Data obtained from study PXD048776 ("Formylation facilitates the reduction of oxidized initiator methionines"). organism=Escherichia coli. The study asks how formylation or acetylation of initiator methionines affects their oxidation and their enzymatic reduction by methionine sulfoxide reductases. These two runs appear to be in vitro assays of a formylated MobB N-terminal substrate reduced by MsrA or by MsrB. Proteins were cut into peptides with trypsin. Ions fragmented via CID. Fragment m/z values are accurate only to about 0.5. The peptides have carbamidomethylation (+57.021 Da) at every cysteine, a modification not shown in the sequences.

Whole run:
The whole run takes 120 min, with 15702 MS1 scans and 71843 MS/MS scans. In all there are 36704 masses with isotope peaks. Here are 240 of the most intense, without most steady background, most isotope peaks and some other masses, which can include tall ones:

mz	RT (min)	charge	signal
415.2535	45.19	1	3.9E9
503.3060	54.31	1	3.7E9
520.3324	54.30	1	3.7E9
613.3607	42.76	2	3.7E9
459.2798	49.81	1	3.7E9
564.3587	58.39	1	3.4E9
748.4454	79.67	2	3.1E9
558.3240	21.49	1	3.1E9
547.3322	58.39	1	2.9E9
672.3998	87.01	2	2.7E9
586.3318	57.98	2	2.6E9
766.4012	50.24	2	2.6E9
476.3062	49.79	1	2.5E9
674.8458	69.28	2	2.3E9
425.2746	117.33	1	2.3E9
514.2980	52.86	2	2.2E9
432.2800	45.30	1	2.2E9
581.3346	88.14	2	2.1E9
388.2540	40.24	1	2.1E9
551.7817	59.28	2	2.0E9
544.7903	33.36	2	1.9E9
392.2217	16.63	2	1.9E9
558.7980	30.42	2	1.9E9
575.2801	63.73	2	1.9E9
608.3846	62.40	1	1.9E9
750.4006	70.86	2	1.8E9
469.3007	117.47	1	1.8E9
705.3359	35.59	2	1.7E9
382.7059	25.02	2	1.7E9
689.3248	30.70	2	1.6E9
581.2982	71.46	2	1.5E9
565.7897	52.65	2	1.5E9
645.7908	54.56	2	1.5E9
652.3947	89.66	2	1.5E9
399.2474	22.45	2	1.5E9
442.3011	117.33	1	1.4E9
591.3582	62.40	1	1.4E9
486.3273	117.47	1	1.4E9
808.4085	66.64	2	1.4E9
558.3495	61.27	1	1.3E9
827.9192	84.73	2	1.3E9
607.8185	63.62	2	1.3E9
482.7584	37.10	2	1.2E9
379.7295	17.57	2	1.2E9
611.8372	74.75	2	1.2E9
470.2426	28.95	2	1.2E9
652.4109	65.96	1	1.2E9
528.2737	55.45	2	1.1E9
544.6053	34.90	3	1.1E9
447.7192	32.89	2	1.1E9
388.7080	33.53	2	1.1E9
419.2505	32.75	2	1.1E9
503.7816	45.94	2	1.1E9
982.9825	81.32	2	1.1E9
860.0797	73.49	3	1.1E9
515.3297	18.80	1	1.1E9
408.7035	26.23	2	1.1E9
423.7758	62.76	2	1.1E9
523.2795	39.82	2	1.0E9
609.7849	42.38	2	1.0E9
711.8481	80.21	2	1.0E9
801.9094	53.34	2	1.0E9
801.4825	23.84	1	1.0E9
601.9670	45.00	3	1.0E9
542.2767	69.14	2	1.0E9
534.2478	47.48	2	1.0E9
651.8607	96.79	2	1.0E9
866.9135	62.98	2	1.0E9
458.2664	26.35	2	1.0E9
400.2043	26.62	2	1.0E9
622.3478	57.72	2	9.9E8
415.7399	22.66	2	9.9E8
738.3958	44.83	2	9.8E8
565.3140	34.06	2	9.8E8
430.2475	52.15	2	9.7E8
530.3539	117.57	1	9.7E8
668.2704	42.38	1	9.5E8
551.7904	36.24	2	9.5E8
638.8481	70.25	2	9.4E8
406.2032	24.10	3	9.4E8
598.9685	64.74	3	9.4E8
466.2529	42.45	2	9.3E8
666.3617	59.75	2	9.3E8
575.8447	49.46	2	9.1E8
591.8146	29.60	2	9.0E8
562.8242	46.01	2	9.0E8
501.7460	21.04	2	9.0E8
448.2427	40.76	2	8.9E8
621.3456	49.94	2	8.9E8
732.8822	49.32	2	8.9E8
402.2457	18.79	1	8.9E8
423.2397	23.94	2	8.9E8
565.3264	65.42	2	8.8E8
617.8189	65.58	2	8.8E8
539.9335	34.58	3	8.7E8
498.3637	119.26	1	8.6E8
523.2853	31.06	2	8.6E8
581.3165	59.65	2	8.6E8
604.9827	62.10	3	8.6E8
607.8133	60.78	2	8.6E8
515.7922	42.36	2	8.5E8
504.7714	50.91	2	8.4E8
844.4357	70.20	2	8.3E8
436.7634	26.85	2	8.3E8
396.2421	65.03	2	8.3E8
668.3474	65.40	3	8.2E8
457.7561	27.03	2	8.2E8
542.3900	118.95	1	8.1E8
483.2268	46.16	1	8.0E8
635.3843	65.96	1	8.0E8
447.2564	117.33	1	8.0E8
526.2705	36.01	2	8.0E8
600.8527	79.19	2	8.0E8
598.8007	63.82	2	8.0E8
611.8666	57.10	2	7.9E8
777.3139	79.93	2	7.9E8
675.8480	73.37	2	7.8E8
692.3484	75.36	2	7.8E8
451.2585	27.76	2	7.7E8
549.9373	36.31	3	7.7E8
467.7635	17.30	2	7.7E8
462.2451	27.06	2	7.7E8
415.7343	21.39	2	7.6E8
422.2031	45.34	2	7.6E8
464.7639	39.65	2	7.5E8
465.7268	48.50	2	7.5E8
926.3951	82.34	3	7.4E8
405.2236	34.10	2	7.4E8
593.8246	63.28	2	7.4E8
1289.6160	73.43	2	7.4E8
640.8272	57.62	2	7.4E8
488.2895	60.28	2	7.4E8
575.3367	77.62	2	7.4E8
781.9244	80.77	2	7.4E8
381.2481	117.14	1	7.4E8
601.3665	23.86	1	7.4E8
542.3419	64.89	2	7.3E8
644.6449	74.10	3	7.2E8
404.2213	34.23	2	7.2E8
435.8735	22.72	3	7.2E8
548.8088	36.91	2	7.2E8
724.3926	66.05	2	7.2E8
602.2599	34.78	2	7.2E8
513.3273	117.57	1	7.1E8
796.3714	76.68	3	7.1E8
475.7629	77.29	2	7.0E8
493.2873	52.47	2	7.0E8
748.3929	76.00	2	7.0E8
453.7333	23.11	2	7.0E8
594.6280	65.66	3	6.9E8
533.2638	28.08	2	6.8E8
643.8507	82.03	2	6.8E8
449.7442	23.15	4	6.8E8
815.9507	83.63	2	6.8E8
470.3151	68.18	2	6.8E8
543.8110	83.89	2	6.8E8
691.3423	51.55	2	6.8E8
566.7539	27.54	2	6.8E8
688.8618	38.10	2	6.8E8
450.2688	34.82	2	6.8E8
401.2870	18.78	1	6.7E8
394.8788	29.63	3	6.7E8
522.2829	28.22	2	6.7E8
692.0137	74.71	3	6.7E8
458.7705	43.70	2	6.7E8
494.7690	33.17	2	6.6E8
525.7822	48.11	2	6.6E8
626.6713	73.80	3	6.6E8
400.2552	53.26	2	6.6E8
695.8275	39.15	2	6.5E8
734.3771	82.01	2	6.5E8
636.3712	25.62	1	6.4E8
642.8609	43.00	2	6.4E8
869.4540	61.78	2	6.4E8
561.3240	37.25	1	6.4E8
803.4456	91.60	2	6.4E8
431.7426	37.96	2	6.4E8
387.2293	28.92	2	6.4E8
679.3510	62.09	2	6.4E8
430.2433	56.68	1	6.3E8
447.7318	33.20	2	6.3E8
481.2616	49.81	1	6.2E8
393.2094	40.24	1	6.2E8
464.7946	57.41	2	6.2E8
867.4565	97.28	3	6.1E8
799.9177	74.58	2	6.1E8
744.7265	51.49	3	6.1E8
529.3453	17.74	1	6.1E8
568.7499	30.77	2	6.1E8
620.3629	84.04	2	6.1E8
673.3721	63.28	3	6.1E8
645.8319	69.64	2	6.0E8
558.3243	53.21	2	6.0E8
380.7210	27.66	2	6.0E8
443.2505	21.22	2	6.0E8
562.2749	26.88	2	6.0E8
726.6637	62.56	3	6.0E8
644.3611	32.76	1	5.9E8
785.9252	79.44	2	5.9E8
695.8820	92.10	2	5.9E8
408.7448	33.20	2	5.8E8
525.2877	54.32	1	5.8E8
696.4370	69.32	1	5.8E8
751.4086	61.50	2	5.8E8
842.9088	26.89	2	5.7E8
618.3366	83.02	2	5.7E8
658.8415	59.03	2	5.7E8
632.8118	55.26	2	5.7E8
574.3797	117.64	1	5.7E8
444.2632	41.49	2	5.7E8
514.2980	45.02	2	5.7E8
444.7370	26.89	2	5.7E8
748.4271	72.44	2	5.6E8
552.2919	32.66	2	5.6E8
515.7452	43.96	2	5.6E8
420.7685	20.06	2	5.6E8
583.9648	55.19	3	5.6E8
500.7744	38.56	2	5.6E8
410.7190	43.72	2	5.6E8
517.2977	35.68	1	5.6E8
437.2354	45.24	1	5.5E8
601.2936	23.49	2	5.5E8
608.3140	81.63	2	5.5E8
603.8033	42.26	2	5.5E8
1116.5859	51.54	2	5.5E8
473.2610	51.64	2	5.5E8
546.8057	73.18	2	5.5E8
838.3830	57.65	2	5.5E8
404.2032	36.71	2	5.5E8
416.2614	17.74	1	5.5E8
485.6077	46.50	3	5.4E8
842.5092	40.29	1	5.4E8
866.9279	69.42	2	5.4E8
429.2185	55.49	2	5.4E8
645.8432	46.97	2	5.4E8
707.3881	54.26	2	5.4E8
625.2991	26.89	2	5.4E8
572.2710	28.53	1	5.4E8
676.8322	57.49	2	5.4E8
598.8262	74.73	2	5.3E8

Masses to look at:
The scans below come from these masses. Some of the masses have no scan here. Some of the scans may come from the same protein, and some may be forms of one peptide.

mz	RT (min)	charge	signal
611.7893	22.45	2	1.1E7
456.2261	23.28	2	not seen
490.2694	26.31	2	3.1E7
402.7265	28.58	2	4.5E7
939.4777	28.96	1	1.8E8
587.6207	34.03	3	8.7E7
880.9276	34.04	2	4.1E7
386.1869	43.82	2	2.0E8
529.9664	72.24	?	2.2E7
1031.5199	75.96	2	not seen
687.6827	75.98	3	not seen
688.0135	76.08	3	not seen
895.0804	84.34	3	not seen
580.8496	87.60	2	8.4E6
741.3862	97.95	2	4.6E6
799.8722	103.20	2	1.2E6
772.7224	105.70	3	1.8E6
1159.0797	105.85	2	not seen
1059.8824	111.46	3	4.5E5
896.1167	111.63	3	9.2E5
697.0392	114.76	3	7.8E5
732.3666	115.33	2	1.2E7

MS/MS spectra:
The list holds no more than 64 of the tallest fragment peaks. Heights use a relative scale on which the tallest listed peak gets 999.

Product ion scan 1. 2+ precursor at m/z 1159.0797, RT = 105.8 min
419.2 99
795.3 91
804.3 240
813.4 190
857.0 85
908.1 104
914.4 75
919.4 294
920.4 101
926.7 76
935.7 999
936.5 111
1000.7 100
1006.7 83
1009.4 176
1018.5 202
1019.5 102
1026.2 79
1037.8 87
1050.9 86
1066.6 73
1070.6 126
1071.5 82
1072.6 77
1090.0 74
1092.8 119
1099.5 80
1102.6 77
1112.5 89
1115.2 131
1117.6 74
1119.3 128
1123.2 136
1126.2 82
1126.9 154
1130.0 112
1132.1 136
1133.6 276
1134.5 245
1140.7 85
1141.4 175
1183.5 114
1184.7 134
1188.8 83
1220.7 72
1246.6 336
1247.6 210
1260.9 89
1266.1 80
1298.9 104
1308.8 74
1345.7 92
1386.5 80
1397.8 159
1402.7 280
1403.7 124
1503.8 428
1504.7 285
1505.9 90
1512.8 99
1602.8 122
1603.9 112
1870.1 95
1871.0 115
Identified fragments: 419.2 = y3 | 804.3 = y7 | 813.4 = b8 | 914.4 = b9 | 919.4 = y8 | 920.4 = y8 M+1 | 926.7 = y18-H2O 2+ | 935.7 = y18 2+ | 1018.5 = y9 | 1019.5 = y9 M+1 | 1037.8 = y20 2+ | 1070.6 = b11 | 1071.5 = b11 M+1 | 1133.6 = y10 | 1134.5 = y10 M+1 | 1246.6 = y11 | 1247.6 = y11 M+1 | 1345.7 = y12 | 1397.8 = b14 | 1402.7 = y13 | 1403.7 = y13 M+1 | 1503.8 = y14 | 1504.7 = y14 M+1 | 1512.8 = b15 | 1602.8 = y15 | 1603.9 = y15 M+1
Best hit: ELGFPGLVTGVLDVDGNVDM(ox)PR selected as M+1, high
Source protein: PF03932 family protein CutC (cutC, P67826)

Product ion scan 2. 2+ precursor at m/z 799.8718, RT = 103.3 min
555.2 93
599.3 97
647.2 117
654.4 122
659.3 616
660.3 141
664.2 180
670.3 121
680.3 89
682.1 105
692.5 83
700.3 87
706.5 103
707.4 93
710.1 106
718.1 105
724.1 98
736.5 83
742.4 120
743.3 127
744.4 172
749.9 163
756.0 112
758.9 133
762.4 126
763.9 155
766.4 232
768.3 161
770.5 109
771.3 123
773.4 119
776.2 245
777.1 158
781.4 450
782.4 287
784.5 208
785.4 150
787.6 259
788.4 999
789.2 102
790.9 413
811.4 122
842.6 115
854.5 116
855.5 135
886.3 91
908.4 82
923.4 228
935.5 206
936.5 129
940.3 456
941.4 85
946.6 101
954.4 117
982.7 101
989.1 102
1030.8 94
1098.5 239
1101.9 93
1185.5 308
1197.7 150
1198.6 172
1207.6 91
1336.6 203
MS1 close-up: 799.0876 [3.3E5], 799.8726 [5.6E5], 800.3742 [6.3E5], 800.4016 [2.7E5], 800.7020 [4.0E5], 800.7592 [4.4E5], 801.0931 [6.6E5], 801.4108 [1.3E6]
Identified fragments: 647.2 = b6-NH3 | 659.3 = y6 | 660.3 = y6 M+1 | 664.2 = b6 | 788.4 = y7 | 790.9 = parent-H2O 2+ | 811.4 = b7 | 923.4 = b8-NH3 | 935.5 = y8 | 936.5 = y8 M+1 | 940.3 = b8 | 941.4 = b8 M+1 | 1098.5 = y9 | 1185.5 = y10 | 1207.6 = b11 | 1336.6 = b12
Best hit: GNEISYFEPGLEPF, high
Source protein: Sigma-E factor regulatory protein RseB (rseB, P0AFY0)

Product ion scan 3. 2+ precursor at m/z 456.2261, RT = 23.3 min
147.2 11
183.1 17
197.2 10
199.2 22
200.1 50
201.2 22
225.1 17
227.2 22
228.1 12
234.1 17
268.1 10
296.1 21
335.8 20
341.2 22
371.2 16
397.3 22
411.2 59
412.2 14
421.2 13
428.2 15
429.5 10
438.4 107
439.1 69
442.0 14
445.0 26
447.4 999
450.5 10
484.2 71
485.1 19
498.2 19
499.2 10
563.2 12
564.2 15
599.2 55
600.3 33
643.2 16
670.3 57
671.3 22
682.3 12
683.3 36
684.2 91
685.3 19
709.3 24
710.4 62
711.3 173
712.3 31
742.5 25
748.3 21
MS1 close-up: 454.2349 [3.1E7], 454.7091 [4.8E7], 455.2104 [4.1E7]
Identified fragments: 296.1 = b3-NH3 | 397.3 = y3 | 411.2 = b4-NH3 | 412.2 = b4-NH3 M+1 | 447.4 = parent-H2O 2+ | 484.2 = y4 | 485.1 = y4 M+1 | 599.2 = y5 | 670.3 = y6 | 671.3 = y6 M+1 | 748.3 = b7-NH3
Best hit: QLADSYSK, fairly high
Source protein: Cytosol aminopeptidase (pepA, P68768)

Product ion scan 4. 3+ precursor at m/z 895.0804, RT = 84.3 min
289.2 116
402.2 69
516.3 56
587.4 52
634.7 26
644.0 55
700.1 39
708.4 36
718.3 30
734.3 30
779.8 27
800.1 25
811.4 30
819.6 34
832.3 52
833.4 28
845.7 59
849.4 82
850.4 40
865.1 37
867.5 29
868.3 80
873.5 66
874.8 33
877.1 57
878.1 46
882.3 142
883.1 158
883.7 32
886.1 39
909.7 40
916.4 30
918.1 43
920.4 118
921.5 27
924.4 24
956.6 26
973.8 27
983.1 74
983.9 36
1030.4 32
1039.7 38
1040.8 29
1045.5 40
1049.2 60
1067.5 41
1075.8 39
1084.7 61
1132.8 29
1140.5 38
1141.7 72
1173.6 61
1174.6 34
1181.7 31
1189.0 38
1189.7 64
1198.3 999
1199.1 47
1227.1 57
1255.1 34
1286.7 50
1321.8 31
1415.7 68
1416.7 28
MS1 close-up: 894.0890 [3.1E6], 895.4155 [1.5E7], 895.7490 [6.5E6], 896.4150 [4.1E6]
Identified fragments: 289.2 = y3 | 402.2 = y4 | 516.3 = y5 | 587.4 = y6 | 708.4 = b12 2+ | 832.3 = y8-NH3 | 833.4 = y8-NH3 M+1 | 849.4 = y8 | 850.4 = y8 M+1 | 882.3 = b15 2+ | 916.4 = b8 | 918.1 = b16 2+ | 920.4 = y9 | 921.5 = y9 M+1 | 1045.5 = b9 | 1067.5 = y10 | 1084.7 = b19 2+ | 1141.7 = b20 2+ | 1173.6 = b10 | 1174.6 = b10 M+1 | 1181.7 = y11 | 1198.3 = b21 2+ | 1255.1 = b23 2+ | 1286.7 = b11 | 1415.7 = b12 | 1416.7 = b12 M+1
Best hit: LPLGDEYQEQLESNFADM(ox)ANIGGR, high
Source protein: Cytosol aminopeptidase (pepA, P68768)

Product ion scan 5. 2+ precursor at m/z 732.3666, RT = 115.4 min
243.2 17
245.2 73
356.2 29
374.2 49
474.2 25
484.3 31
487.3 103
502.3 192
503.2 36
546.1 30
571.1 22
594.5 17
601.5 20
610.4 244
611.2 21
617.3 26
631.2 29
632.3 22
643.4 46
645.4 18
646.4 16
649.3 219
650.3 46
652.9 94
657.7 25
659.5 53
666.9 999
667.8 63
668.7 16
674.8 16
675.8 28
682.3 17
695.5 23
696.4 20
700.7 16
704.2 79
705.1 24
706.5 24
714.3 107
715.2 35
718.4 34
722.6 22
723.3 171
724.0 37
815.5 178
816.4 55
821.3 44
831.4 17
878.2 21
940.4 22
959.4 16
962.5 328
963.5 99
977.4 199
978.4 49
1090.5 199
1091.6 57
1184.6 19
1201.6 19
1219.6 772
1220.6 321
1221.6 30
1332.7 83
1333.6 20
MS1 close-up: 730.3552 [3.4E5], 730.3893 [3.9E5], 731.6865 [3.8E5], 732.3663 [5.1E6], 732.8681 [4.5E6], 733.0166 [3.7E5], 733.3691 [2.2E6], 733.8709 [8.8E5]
Identified fragments: 245.2 = y2 | 356.2 = y3-H2O | 374.2 = y3 | 474.2 = a5 | 484.3 = b5-H2O | 487.3 = y4 | 502.3 = b5 | 503.2 = b5 M+1 | 631.2 = b6-H2O | 643.4 = y6 | 649.3 = b6 | 650.3 = b6 M+1 | 723.3 = parent-H2O 2+ | 815.5 = y8 | 816.4 = y8 M+1 | 821.3 = b8 | 959.4 = b10-H2O | 962.5 = y9 | 963.5 = y9 M+1 | 977.4 = b10 | 978.4 = b10 M+1 | 1090.5 = b11 | 1091.6 = b11 M+1 | 1201.6 = b12-H2O | 1219.6 = b12 | 1220.6 = b12 M+1 | 1332.7 = b13 | 1333.6 = b13 M+1
Best hit: SGEDIFGDGVLEIL, high
Source protein: Transcription termination factor Rho (rho, P0AG32)

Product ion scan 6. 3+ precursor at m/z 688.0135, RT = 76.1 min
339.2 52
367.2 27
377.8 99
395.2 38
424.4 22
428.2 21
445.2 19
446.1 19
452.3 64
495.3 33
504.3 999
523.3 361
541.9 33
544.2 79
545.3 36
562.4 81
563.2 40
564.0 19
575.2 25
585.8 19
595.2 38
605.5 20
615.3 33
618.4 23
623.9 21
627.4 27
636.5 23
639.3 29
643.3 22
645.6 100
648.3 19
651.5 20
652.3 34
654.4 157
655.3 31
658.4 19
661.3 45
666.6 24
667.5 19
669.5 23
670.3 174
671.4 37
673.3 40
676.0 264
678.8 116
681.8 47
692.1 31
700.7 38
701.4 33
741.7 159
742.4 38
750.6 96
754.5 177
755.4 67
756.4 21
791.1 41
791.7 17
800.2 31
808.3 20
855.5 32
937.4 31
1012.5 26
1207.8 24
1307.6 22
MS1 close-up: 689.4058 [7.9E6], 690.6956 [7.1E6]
Identified fragments: 377.8 = y6 2+ | 562.4 = b5 or y10 2+ | 627.4 = y11 2+ | 643.3 = b6-H2O | 645.6 = b12-H2O 2+ | 654.4 = b12 2+ | 661.3 = b6 | 741.7 = y13-H2O 2+ or y13-NH3 2+ | 750.6 = y13 2+ or b14-H2O 2+ | 754.5 = y6 | 755.4 = y6 M+1 | 800.2 = y14 2+ | 808.3 = b7 | 855.5 = y7 | 937.4 = b8 | 1307.6 = b12
Best hit: EADFVVM(ox)EPTATPLQQLR selected as M+1, fairly high
Source protein: Guanine deaminase (guaD, P76641)

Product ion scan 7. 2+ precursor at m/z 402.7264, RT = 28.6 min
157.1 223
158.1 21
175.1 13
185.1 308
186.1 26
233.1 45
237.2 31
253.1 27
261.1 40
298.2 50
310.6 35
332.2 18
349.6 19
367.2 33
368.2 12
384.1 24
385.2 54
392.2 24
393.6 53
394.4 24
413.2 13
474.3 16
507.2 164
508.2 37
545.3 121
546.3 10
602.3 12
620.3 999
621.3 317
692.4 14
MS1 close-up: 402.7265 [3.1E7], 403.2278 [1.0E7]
Identified fragments: 157.1 = a2 | 185.1 = b2 | 298.2 = b3 | 310.6 = y6 2+ | 367.2 = y7 2+ | 385.2 = a4 | 392.2 = y4 | 393.6 = parent-H2O 2+ | 413.2 = b4 | 507.2 = y5 | 508.2 = y5 M+1 | 602.3 = y6-H2O | 620.3 = y6 | 621.3 = y6 M+1
Best hit: ALIDTGSK, high
Source protein: Transcription termination factor Rho (rho, P0AG32)

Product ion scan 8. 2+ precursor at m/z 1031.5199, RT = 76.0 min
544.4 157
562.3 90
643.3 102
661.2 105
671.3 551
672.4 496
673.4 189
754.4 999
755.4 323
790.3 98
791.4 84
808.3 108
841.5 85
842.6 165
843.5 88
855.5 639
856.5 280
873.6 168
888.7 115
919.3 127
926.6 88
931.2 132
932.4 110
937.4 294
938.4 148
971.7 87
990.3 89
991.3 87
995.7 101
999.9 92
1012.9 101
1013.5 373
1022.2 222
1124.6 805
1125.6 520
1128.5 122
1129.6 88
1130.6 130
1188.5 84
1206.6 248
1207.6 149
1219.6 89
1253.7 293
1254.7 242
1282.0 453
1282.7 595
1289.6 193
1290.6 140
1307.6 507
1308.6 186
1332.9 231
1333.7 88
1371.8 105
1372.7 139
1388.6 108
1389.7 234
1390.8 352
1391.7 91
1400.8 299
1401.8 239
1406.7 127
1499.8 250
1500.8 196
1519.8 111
Identified fragments: 544.4 = y4 | 562.3 = b5 | 643.3 = b6-H2O | 661.2 = b6 | 754.4 = y6 | 755.4 = y6 M+1 | 790.3 = b7-H2O | 808.3 = b7 | 855.5 = y7 | 856.5 = y7 M+1 | 873.6 = y15 2+ | 919.3 = b8-H2O | 926.6 = y8 | 931.2 = y16 2+ | 937.4 = b8 | 938.4 = b8 M+1 | 1022.2 = parent-H2O 2+ | 1124.6 = y10 | 1125.6 = y10 M+1 | 1188.5 = b11-H2O | 1206.6 = b11 | 1207.6 = b11 M+1 | 1253.7 = y11 | 1254.7 = y11 M+1 | 1289.6 = b12-H2O | 1290.6 = b12-H2O M+1 | 1307.6 = b12 | 1308.6 = b12 M+1 | 1400.8 = y12 | 1401.8 = y12 M+1 | 1499.8 = y13 | 1500.8 = y13 M+1
Best hit: EADFVVM(ox)EPTATPLQQLR selected as M+1, high
Source protein: Guanine deaminase (guaD, P76641)

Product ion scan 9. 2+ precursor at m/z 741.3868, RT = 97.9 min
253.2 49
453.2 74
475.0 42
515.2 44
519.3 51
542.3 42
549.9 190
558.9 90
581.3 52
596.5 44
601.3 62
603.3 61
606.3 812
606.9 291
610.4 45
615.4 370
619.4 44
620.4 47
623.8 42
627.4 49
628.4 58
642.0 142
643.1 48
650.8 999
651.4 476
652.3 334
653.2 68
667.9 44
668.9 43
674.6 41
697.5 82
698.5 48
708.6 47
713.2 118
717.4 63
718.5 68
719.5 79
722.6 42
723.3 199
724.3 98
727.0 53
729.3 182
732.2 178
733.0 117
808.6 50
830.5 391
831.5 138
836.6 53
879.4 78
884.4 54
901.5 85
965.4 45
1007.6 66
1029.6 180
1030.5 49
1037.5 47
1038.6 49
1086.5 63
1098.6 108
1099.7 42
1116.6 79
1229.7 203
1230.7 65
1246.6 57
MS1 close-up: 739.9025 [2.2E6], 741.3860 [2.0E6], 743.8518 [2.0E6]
Identified fragments: 253.2 = y2 | 453.2 = y4 | 581.3 = y5 | 603.3 = b5 | 652.3 = y6 | 653.2 = y6 M+1 | 717.4 = b6 | 732.2 = parent-H2O 2+ | 830.5 = b7 | 831.5 = b7 M+1 | 879.4 = y8 | 884.4 = b8-NH3 | 901.5 = b8 | 1007.6 = y9 | 1029.6 = b9 | 1030.5 = b9 M+1 | 1098.6 = b10-H2O | 1116.6 = b10 | 1229.7 = b11 | 1230.7 = b11 M+1
Best hit: TM(ox)LLQNIAQSIAY, high
Source protein: Transcription termination factor Rho (rho, P0AG32)

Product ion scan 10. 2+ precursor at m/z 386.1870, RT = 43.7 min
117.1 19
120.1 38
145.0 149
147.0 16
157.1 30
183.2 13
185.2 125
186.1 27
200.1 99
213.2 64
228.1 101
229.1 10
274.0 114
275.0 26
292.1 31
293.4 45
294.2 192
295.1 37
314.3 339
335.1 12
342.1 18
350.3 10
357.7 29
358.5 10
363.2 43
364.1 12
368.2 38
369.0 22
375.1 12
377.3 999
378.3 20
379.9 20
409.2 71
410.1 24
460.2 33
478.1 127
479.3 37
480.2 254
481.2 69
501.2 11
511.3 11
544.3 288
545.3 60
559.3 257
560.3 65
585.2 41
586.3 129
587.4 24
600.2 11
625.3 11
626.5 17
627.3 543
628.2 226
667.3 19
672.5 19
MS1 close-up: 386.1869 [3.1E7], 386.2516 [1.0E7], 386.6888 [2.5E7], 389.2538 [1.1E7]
Identified fragments: none made
Best hit: no peptide assigned

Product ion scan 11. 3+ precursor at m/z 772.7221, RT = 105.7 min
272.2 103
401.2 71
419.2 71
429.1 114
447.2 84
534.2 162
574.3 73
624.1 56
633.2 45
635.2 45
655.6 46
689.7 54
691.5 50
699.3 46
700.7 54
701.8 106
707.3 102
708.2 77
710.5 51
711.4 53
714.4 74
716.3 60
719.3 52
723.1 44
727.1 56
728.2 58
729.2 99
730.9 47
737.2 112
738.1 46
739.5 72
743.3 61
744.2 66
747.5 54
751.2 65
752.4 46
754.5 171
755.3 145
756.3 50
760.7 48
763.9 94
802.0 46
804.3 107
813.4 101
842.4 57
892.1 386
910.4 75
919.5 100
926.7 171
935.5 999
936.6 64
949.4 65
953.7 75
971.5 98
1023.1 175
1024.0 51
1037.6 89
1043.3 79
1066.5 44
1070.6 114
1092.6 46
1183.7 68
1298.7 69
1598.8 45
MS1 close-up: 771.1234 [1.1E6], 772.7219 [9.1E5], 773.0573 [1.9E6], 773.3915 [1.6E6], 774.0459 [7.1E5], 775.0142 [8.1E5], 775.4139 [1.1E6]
Identified fragments: 272.2 = y2 | 401.2 = y3-H2O | 419.2 = y3 | 429.1 = b4-H2O | 447.2 = b4 | 534.2 = y4 | 624.1 = y11 2+ | 633.2 = y5 | 699.3 = b14 2+ | 701.8 = y13 2+ | 714.4 = b7 | 743.3 = y14-H2O 2+ | 802.0 = y15 2+ | 804.3 = y7 | 813.4 = b8 | 842.4 = b17 2+ | 892.1 = b18 2+ | 919.5 = y8 | 926.7 = y18-H2O 2+ | 935.5 = y18 2+ | 949.4 = b19 2+ | 971.5 = b10 | 1023.1 = b20 2+ | 1037.6 = y20 2+ | 1070.6 = b11 | 1183.7 = b12 | 1298.7 = b13
Best hit: ELGFPGLVTGVLDVDGNVDM(ox)PR, high
Source protein: PF03932 family protein CutC (cutC, P67826)

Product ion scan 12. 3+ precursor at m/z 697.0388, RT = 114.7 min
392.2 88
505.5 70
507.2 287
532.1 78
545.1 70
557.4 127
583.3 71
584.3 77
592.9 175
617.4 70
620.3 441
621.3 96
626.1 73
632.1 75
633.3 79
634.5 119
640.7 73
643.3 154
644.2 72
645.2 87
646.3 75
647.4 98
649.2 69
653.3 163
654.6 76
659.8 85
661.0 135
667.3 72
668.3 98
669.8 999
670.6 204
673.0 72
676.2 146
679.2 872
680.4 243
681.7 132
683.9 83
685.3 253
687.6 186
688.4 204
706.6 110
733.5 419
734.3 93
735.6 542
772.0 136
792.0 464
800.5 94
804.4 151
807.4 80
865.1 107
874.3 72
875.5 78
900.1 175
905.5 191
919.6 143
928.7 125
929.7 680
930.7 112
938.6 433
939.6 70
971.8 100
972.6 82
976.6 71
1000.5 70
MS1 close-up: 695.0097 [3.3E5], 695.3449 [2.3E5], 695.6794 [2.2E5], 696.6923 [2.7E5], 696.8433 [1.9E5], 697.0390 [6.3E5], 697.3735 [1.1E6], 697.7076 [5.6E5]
Relative to scan 7, the neutral mass is about 1284.66 Da heavier. Shared peaks include that scan's y4, y5 and y6.
Identified fragments: 392.2 = y4 | 507.2 = y5 | 557.4 = b11 2+ | 592.9 = b12 2+ or y12-H2O 2+ | 620.3 = y6 | 621.3 = y6 M+1 | 634.5 = b13-H2O 2+ | 669.8 = b14-H2O 2+ | 679.2 = b14 2+ | 733.5 = y7 | 734.3 = y7 M+1 | 735.6 = b15 2+ | 792.0 = b16 2+ | 804.4 = y8 | 900.1 = b18 2+ | 905.5 = y9 | 919.6 = b19-H2O 2+ | 928.7 = b19 2+ | 929.7 = y19-H2O 2+ | 938.6 = y19 2+ | 976.6 = y10 | 1000.5 = b10
Best hit: NVEEGGSLTIIATALIDTGSK, high
Source protein: Transcription termination factor Rho (rho, P0AG32)

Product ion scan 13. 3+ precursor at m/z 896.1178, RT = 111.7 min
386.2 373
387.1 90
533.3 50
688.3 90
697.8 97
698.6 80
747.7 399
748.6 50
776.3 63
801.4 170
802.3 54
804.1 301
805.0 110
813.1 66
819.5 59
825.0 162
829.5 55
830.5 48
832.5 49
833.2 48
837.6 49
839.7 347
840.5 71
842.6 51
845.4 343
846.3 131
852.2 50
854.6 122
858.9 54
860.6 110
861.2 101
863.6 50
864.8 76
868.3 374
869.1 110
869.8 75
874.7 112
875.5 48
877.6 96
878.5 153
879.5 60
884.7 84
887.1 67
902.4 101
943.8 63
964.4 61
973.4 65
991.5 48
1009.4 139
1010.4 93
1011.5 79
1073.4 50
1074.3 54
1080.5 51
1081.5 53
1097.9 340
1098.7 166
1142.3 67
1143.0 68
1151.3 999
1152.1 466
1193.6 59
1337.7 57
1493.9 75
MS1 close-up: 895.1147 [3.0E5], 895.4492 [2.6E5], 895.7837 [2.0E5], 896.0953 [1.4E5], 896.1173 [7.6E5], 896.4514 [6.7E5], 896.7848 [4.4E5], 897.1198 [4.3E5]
Identified fragments: 386.2 = y4 | 387.1 = y4 M+1 | 688.3 = b6 | 697.8 = b13 2+ | 747.7 = b14 2+ | 801.4 = b7 | 802.3 = b7 M+1 | 804.1 = b15 2+ | 829.5 = y16-H2O 2+ | 839.7 = b16 2+ | 868.3 = b17 2+ | 1009.4 = y9 | 1010.4 = y9 M+1 | 1080.5 = y10 | 1151.3 = b21 2+ | 1193.6 = y11 | 1337.7 = b12 | 1493.9 = b14
Best hit: M(ox)VAELQLPINVIGVLAGCENM(diox)PGGR, very low
Source protein: Cytosol aminopeptidase (pepA, P68768), if the peptide is right

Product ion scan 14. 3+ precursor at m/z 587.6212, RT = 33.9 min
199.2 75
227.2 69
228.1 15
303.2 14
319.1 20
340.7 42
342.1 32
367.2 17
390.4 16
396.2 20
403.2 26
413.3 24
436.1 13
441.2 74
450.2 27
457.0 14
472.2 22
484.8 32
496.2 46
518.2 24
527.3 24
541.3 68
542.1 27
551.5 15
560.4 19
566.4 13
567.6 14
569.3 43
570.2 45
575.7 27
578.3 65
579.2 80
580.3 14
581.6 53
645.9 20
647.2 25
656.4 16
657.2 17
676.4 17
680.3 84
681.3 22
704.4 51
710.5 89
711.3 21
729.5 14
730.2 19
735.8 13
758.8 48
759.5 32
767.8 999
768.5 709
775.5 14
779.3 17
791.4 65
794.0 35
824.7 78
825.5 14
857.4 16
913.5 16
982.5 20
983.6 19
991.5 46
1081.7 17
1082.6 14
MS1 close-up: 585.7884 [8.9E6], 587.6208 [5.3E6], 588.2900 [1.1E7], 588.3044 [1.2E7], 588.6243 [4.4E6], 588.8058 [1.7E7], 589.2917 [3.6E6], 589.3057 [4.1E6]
Identified fragments: 199.2 = a2 | 227.2 = b2 | 340.7 = y5 2+ | 342.1 = b3 | 450.2 = y3 | 541.3 = b9 2+ | 579.2 = y4 | 580.3 = y4 M+1 | 645.9 = y10 2+ | 680.3 = y5 | 681.3 = y5 M+1 | 710.5 = y11 2+ | 767.8 = y12 2+ | 794.0 = b13 2+
Best hit: LIDERPEEVTEM(ox)QR, high
Source protein: Transcription termination factor Rho (rho, P0AG32)

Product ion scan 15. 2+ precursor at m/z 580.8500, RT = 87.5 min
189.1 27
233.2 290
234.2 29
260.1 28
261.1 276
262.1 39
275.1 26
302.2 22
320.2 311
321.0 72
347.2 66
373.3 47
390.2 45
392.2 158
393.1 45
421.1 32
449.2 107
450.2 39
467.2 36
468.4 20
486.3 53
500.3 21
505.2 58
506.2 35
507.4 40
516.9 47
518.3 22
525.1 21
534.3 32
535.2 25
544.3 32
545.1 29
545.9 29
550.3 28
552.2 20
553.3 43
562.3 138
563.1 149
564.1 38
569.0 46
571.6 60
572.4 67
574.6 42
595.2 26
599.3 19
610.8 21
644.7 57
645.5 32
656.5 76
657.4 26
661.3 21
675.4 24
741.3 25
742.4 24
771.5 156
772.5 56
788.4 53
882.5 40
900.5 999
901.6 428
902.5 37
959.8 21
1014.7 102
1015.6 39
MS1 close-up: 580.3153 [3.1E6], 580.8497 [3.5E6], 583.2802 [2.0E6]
Identified fragments: 233.2 = a2 | 260.1 = y2 | 261.1 = b2 | 373.3 = y3 | 390.2 = b3 | 486.3 = y4 | 505.2 = b4 | 534.3 = a5 | 544.3 = b5-H2O | 562.3 = b5 | 656.5 = y6 | 675.4 = b6 | 771.5 = y7 | 772.5 = y7 M+1 | 788.4 = b7 | 882.5 = y8-H2O | 900.5 = y8 | 1014.7 = b9 | 1015.6 = b9 M+1
Best hit: FIEDGLLLIK, high
Source protein: Guanine deaminase (guaD, P76641)

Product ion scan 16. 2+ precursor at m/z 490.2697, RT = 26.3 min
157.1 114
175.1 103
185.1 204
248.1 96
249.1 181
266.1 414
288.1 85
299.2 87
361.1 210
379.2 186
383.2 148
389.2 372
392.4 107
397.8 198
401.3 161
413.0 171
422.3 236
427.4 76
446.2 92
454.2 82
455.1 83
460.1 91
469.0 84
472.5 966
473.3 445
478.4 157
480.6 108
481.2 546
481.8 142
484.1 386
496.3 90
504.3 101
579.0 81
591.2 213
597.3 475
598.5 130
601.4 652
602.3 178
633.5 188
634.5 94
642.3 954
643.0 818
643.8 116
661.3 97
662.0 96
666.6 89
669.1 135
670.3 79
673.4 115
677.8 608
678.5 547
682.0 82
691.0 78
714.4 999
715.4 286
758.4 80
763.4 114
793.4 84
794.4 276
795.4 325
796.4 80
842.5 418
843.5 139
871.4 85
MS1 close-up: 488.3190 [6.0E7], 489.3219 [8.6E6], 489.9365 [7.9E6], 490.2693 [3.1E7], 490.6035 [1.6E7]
Identified fragments: 157.1 = y1-H2O | 175.1 = y1 | 248.1 = b2-H2O | 249.1 = b2-NH3 | 266.1 = b2 | 288.1 = y2 | 361.1 = b3-H2O | 379.2 = b3 | 389.2 = y3 | 481.2 = parent-H2O 2+ | 504.3 = y4 | 591.2 = b5 | 601.4 = y5 | 602.3 = y5 M+1 | 714.4 = y6 | 715.4 = y6 M+1 | 842.5 = y7 | 843.5 = y7 M+1
Best hit: HQIPDTIR, high
Source protein: Guanine deaminase (guaD, P76641)

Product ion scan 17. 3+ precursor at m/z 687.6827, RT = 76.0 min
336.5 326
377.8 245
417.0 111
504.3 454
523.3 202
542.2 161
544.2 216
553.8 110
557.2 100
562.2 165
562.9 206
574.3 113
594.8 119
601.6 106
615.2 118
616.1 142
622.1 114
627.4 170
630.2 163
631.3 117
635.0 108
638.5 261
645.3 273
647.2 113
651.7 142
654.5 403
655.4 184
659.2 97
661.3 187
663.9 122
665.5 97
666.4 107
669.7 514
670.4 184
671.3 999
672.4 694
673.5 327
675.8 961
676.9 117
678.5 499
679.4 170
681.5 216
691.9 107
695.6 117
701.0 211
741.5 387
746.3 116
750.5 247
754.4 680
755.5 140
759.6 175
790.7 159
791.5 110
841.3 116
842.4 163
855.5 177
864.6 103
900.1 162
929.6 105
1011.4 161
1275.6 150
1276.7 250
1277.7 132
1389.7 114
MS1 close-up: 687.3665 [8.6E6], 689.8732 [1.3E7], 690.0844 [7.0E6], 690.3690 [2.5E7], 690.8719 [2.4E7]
Identified fragments: 377.8 = y6 2+ | 544.2 = y4 or b5-H2O | 562.2 = b5 | 562.9 = y10 2+ | 594.8 = b11-H2O 2+ | 627.4 = y11 2+ | 645.3 = b12-H2O 2+ | 654.5 = b12 2+ | 661.3 = b6 | 701.0 = y12 2+ | 741.5 = y13-H2O 2+ | 750.5 = y13 2+ or b14-H2O 2+ | 754.4 = y6 | 755.5 = y6 M+1 | 759.6 = b14 2+ | 855.5 = y7
Best hit: EADFVVM(ox)EPTATPLQQLR, fairly high
Source protein: Guanine deaminase (guaD, P76641)

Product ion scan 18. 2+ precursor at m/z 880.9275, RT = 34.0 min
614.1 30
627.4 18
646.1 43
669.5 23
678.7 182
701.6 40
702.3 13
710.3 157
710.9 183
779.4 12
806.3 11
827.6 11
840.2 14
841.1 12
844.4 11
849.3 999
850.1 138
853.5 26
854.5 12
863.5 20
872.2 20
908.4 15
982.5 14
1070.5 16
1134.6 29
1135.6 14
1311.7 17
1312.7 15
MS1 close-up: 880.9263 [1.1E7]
Identified fragments: 646.1 = y10 2+ | 701.6 = y11-H2O 2+ | 710.3 = y11 2+ | 779.4 = y6 | 853.5 = b7 | 854.5 = b7 M+1 | 982.5 = b8 | 1134.6 = y9 | 1135.6 = y9 M+1 | 1311.7 = b11 | 1312.7 = b11 M+1
Best hit: LIDERPEEVTEM(ox)QR, fairly high
Source protein: Transcription termination factor Rho (rho, P0AG32)

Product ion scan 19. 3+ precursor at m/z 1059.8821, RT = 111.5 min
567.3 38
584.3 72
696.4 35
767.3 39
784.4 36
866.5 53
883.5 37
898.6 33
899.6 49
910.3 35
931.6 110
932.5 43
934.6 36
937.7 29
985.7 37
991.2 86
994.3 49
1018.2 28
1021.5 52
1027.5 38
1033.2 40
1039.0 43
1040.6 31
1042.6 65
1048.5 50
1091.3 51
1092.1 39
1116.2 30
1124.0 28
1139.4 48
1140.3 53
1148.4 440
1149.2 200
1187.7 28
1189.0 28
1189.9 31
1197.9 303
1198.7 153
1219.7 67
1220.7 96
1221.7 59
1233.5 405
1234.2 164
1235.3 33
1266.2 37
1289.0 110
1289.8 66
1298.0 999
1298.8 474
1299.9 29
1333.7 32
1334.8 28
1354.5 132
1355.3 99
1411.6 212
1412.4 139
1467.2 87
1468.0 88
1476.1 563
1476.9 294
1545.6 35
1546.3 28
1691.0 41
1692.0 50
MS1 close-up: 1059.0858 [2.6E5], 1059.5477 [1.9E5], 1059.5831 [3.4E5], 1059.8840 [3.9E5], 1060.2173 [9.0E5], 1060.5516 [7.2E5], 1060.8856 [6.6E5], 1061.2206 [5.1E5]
Identified fragments: 567.3 = b5-NH3 | 584.3 = b5 | 696.4 = b6-NH3 | 767.3 = b7-NH3 | 784.4 = b7 | 866.5 = b8-NH3 | 883.5 = b8 | 931.6 = y8 | 932.5 = y8 M+1 | 991.2 = y17 2+ | 1040.6 = y18 2+ | 1091.3 = y19 2+ | 1124.0 = b20 2+ | 1148.4 = y20 2+ | 1197.9 = y21 2+ | 1233.5 = y22 2+ | 1289.0 = y23-H2O 2+ or y23-NH3 2+ | 1298.0 = y23 2+ | 1354.5 = y24 2+ | 1411.6 = y25 2+ | 1467.2 = y26-H2O 2+ or y26-NH3 2+ | 1476.1 = y26 2+
Best hit: VQENIEAVNTVLEEIDAHEIPTLLVM(ox)NK, fairly high
Source protein: GTPase HflX (hflX, P25519)

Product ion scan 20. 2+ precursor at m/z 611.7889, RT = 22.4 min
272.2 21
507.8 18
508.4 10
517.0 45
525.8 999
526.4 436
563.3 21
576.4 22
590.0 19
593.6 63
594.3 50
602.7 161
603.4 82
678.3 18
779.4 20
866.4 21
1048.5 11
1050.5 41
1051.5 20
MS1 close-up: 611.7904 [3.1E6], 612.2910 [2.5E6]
Identified fragments: 517.0 = y9-H2O 2+ | 525.8 = y9 2+ | 563.3 = y4 | 576.4 = y10 2+ | 602.7 = parent-H2O 2+ | 678.3 = y5 | 779.4 = y6 | 866.4 = y7 | 1048.5 = b10 | 1050.5 = y9 | 1051.5 = y9 M+1
Best hit: ATPSSTDQM(ox)LR, high
Source protein: Sigma-E factor regulatory protein RseB (rseB, P0AFY0)

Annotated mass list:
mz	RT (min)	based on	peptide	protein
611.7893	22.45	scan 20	ATPSSTDQM(ox)LR	rseB
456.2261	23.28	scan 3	QLADSYSK	pepA
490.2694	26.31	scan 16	HQIPDTIR	guaD
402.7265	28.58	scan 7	ALIDTGSK	rho
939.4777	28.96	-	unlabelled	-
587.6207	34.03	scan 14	LIDERPEEVTEM(ox)QR	rho
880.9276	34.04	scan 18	LIDERPEEVTEM(ox)QR	rho
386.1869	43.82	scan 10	unlabelled	-
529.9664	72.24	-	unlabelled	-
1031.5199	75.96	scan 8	EADFVVM(ox)EPTATPLQQLR selected as M+1	guaD
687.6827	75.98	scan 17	EADFVVM(ox)EPTATPLQQLR	guaD
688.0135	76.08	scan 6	EADFVVM(ox)EPTATPLQQLR selected as M+1	guaD
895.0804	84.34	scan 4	LPLGDEYQEQLESNFADM(ox)ANIGGR	pepA
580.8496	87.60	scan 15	FIEDGLLLIK	guaD
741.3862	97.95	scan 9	TM(ox)LLQNIAQSIAY	rho
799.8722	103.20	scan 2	GNEISYFEPGLEPF	rseB
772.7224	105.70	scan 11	ELGFPGLVTGVLDVDGNVDM(ox)PR	cutC
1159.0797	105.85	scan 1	ELGFPGLVTGVLDVDGNVDM(ox)PR selected as M+1	cutC
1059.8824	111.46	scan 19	VQENIEAVNTVLEEIDAHEIPTLLVM(ox)NK	hflX
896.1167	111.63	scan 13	M(ox)VAELQLPINVIGVLAGCENM(diox)PGGR (only a guess)	pepA, if the peptide is right
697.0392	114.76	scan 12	NVEEGGSLTIIATALIDTGSK	rho
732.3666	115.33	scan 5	SGEDIFGDGVLEIL	rho

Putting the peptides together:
- Scans 2 and 20: 2 peptides of Sigma-E factor regulatory protein RseB (rseB, P0AFY0). These scans cover residues 87-100 and 268-278 of its 318 residues.
- Scans 3 and 4: 2 peptides of Cytosol aminopeptidase (pepA, P68768). These scans cover residues 209-216 and 420-443 of its 503 residues. Scan 13 may belong here too.
- Scans 5, 7, 9, 12, 14 and 18: 5 peptides of Transcription termination factor Rho (rho, P0AG32). These scans cover residues 45-58, 185-197, 208-221 and 306-326 of its 419 residues.
- Scans 6, 8, 15, 16 and 17: 3 peptides of Guanine deaminase (guaD, P76641). These scans cover residues 34-43, 58-65 and 385-402 of its 439 residues.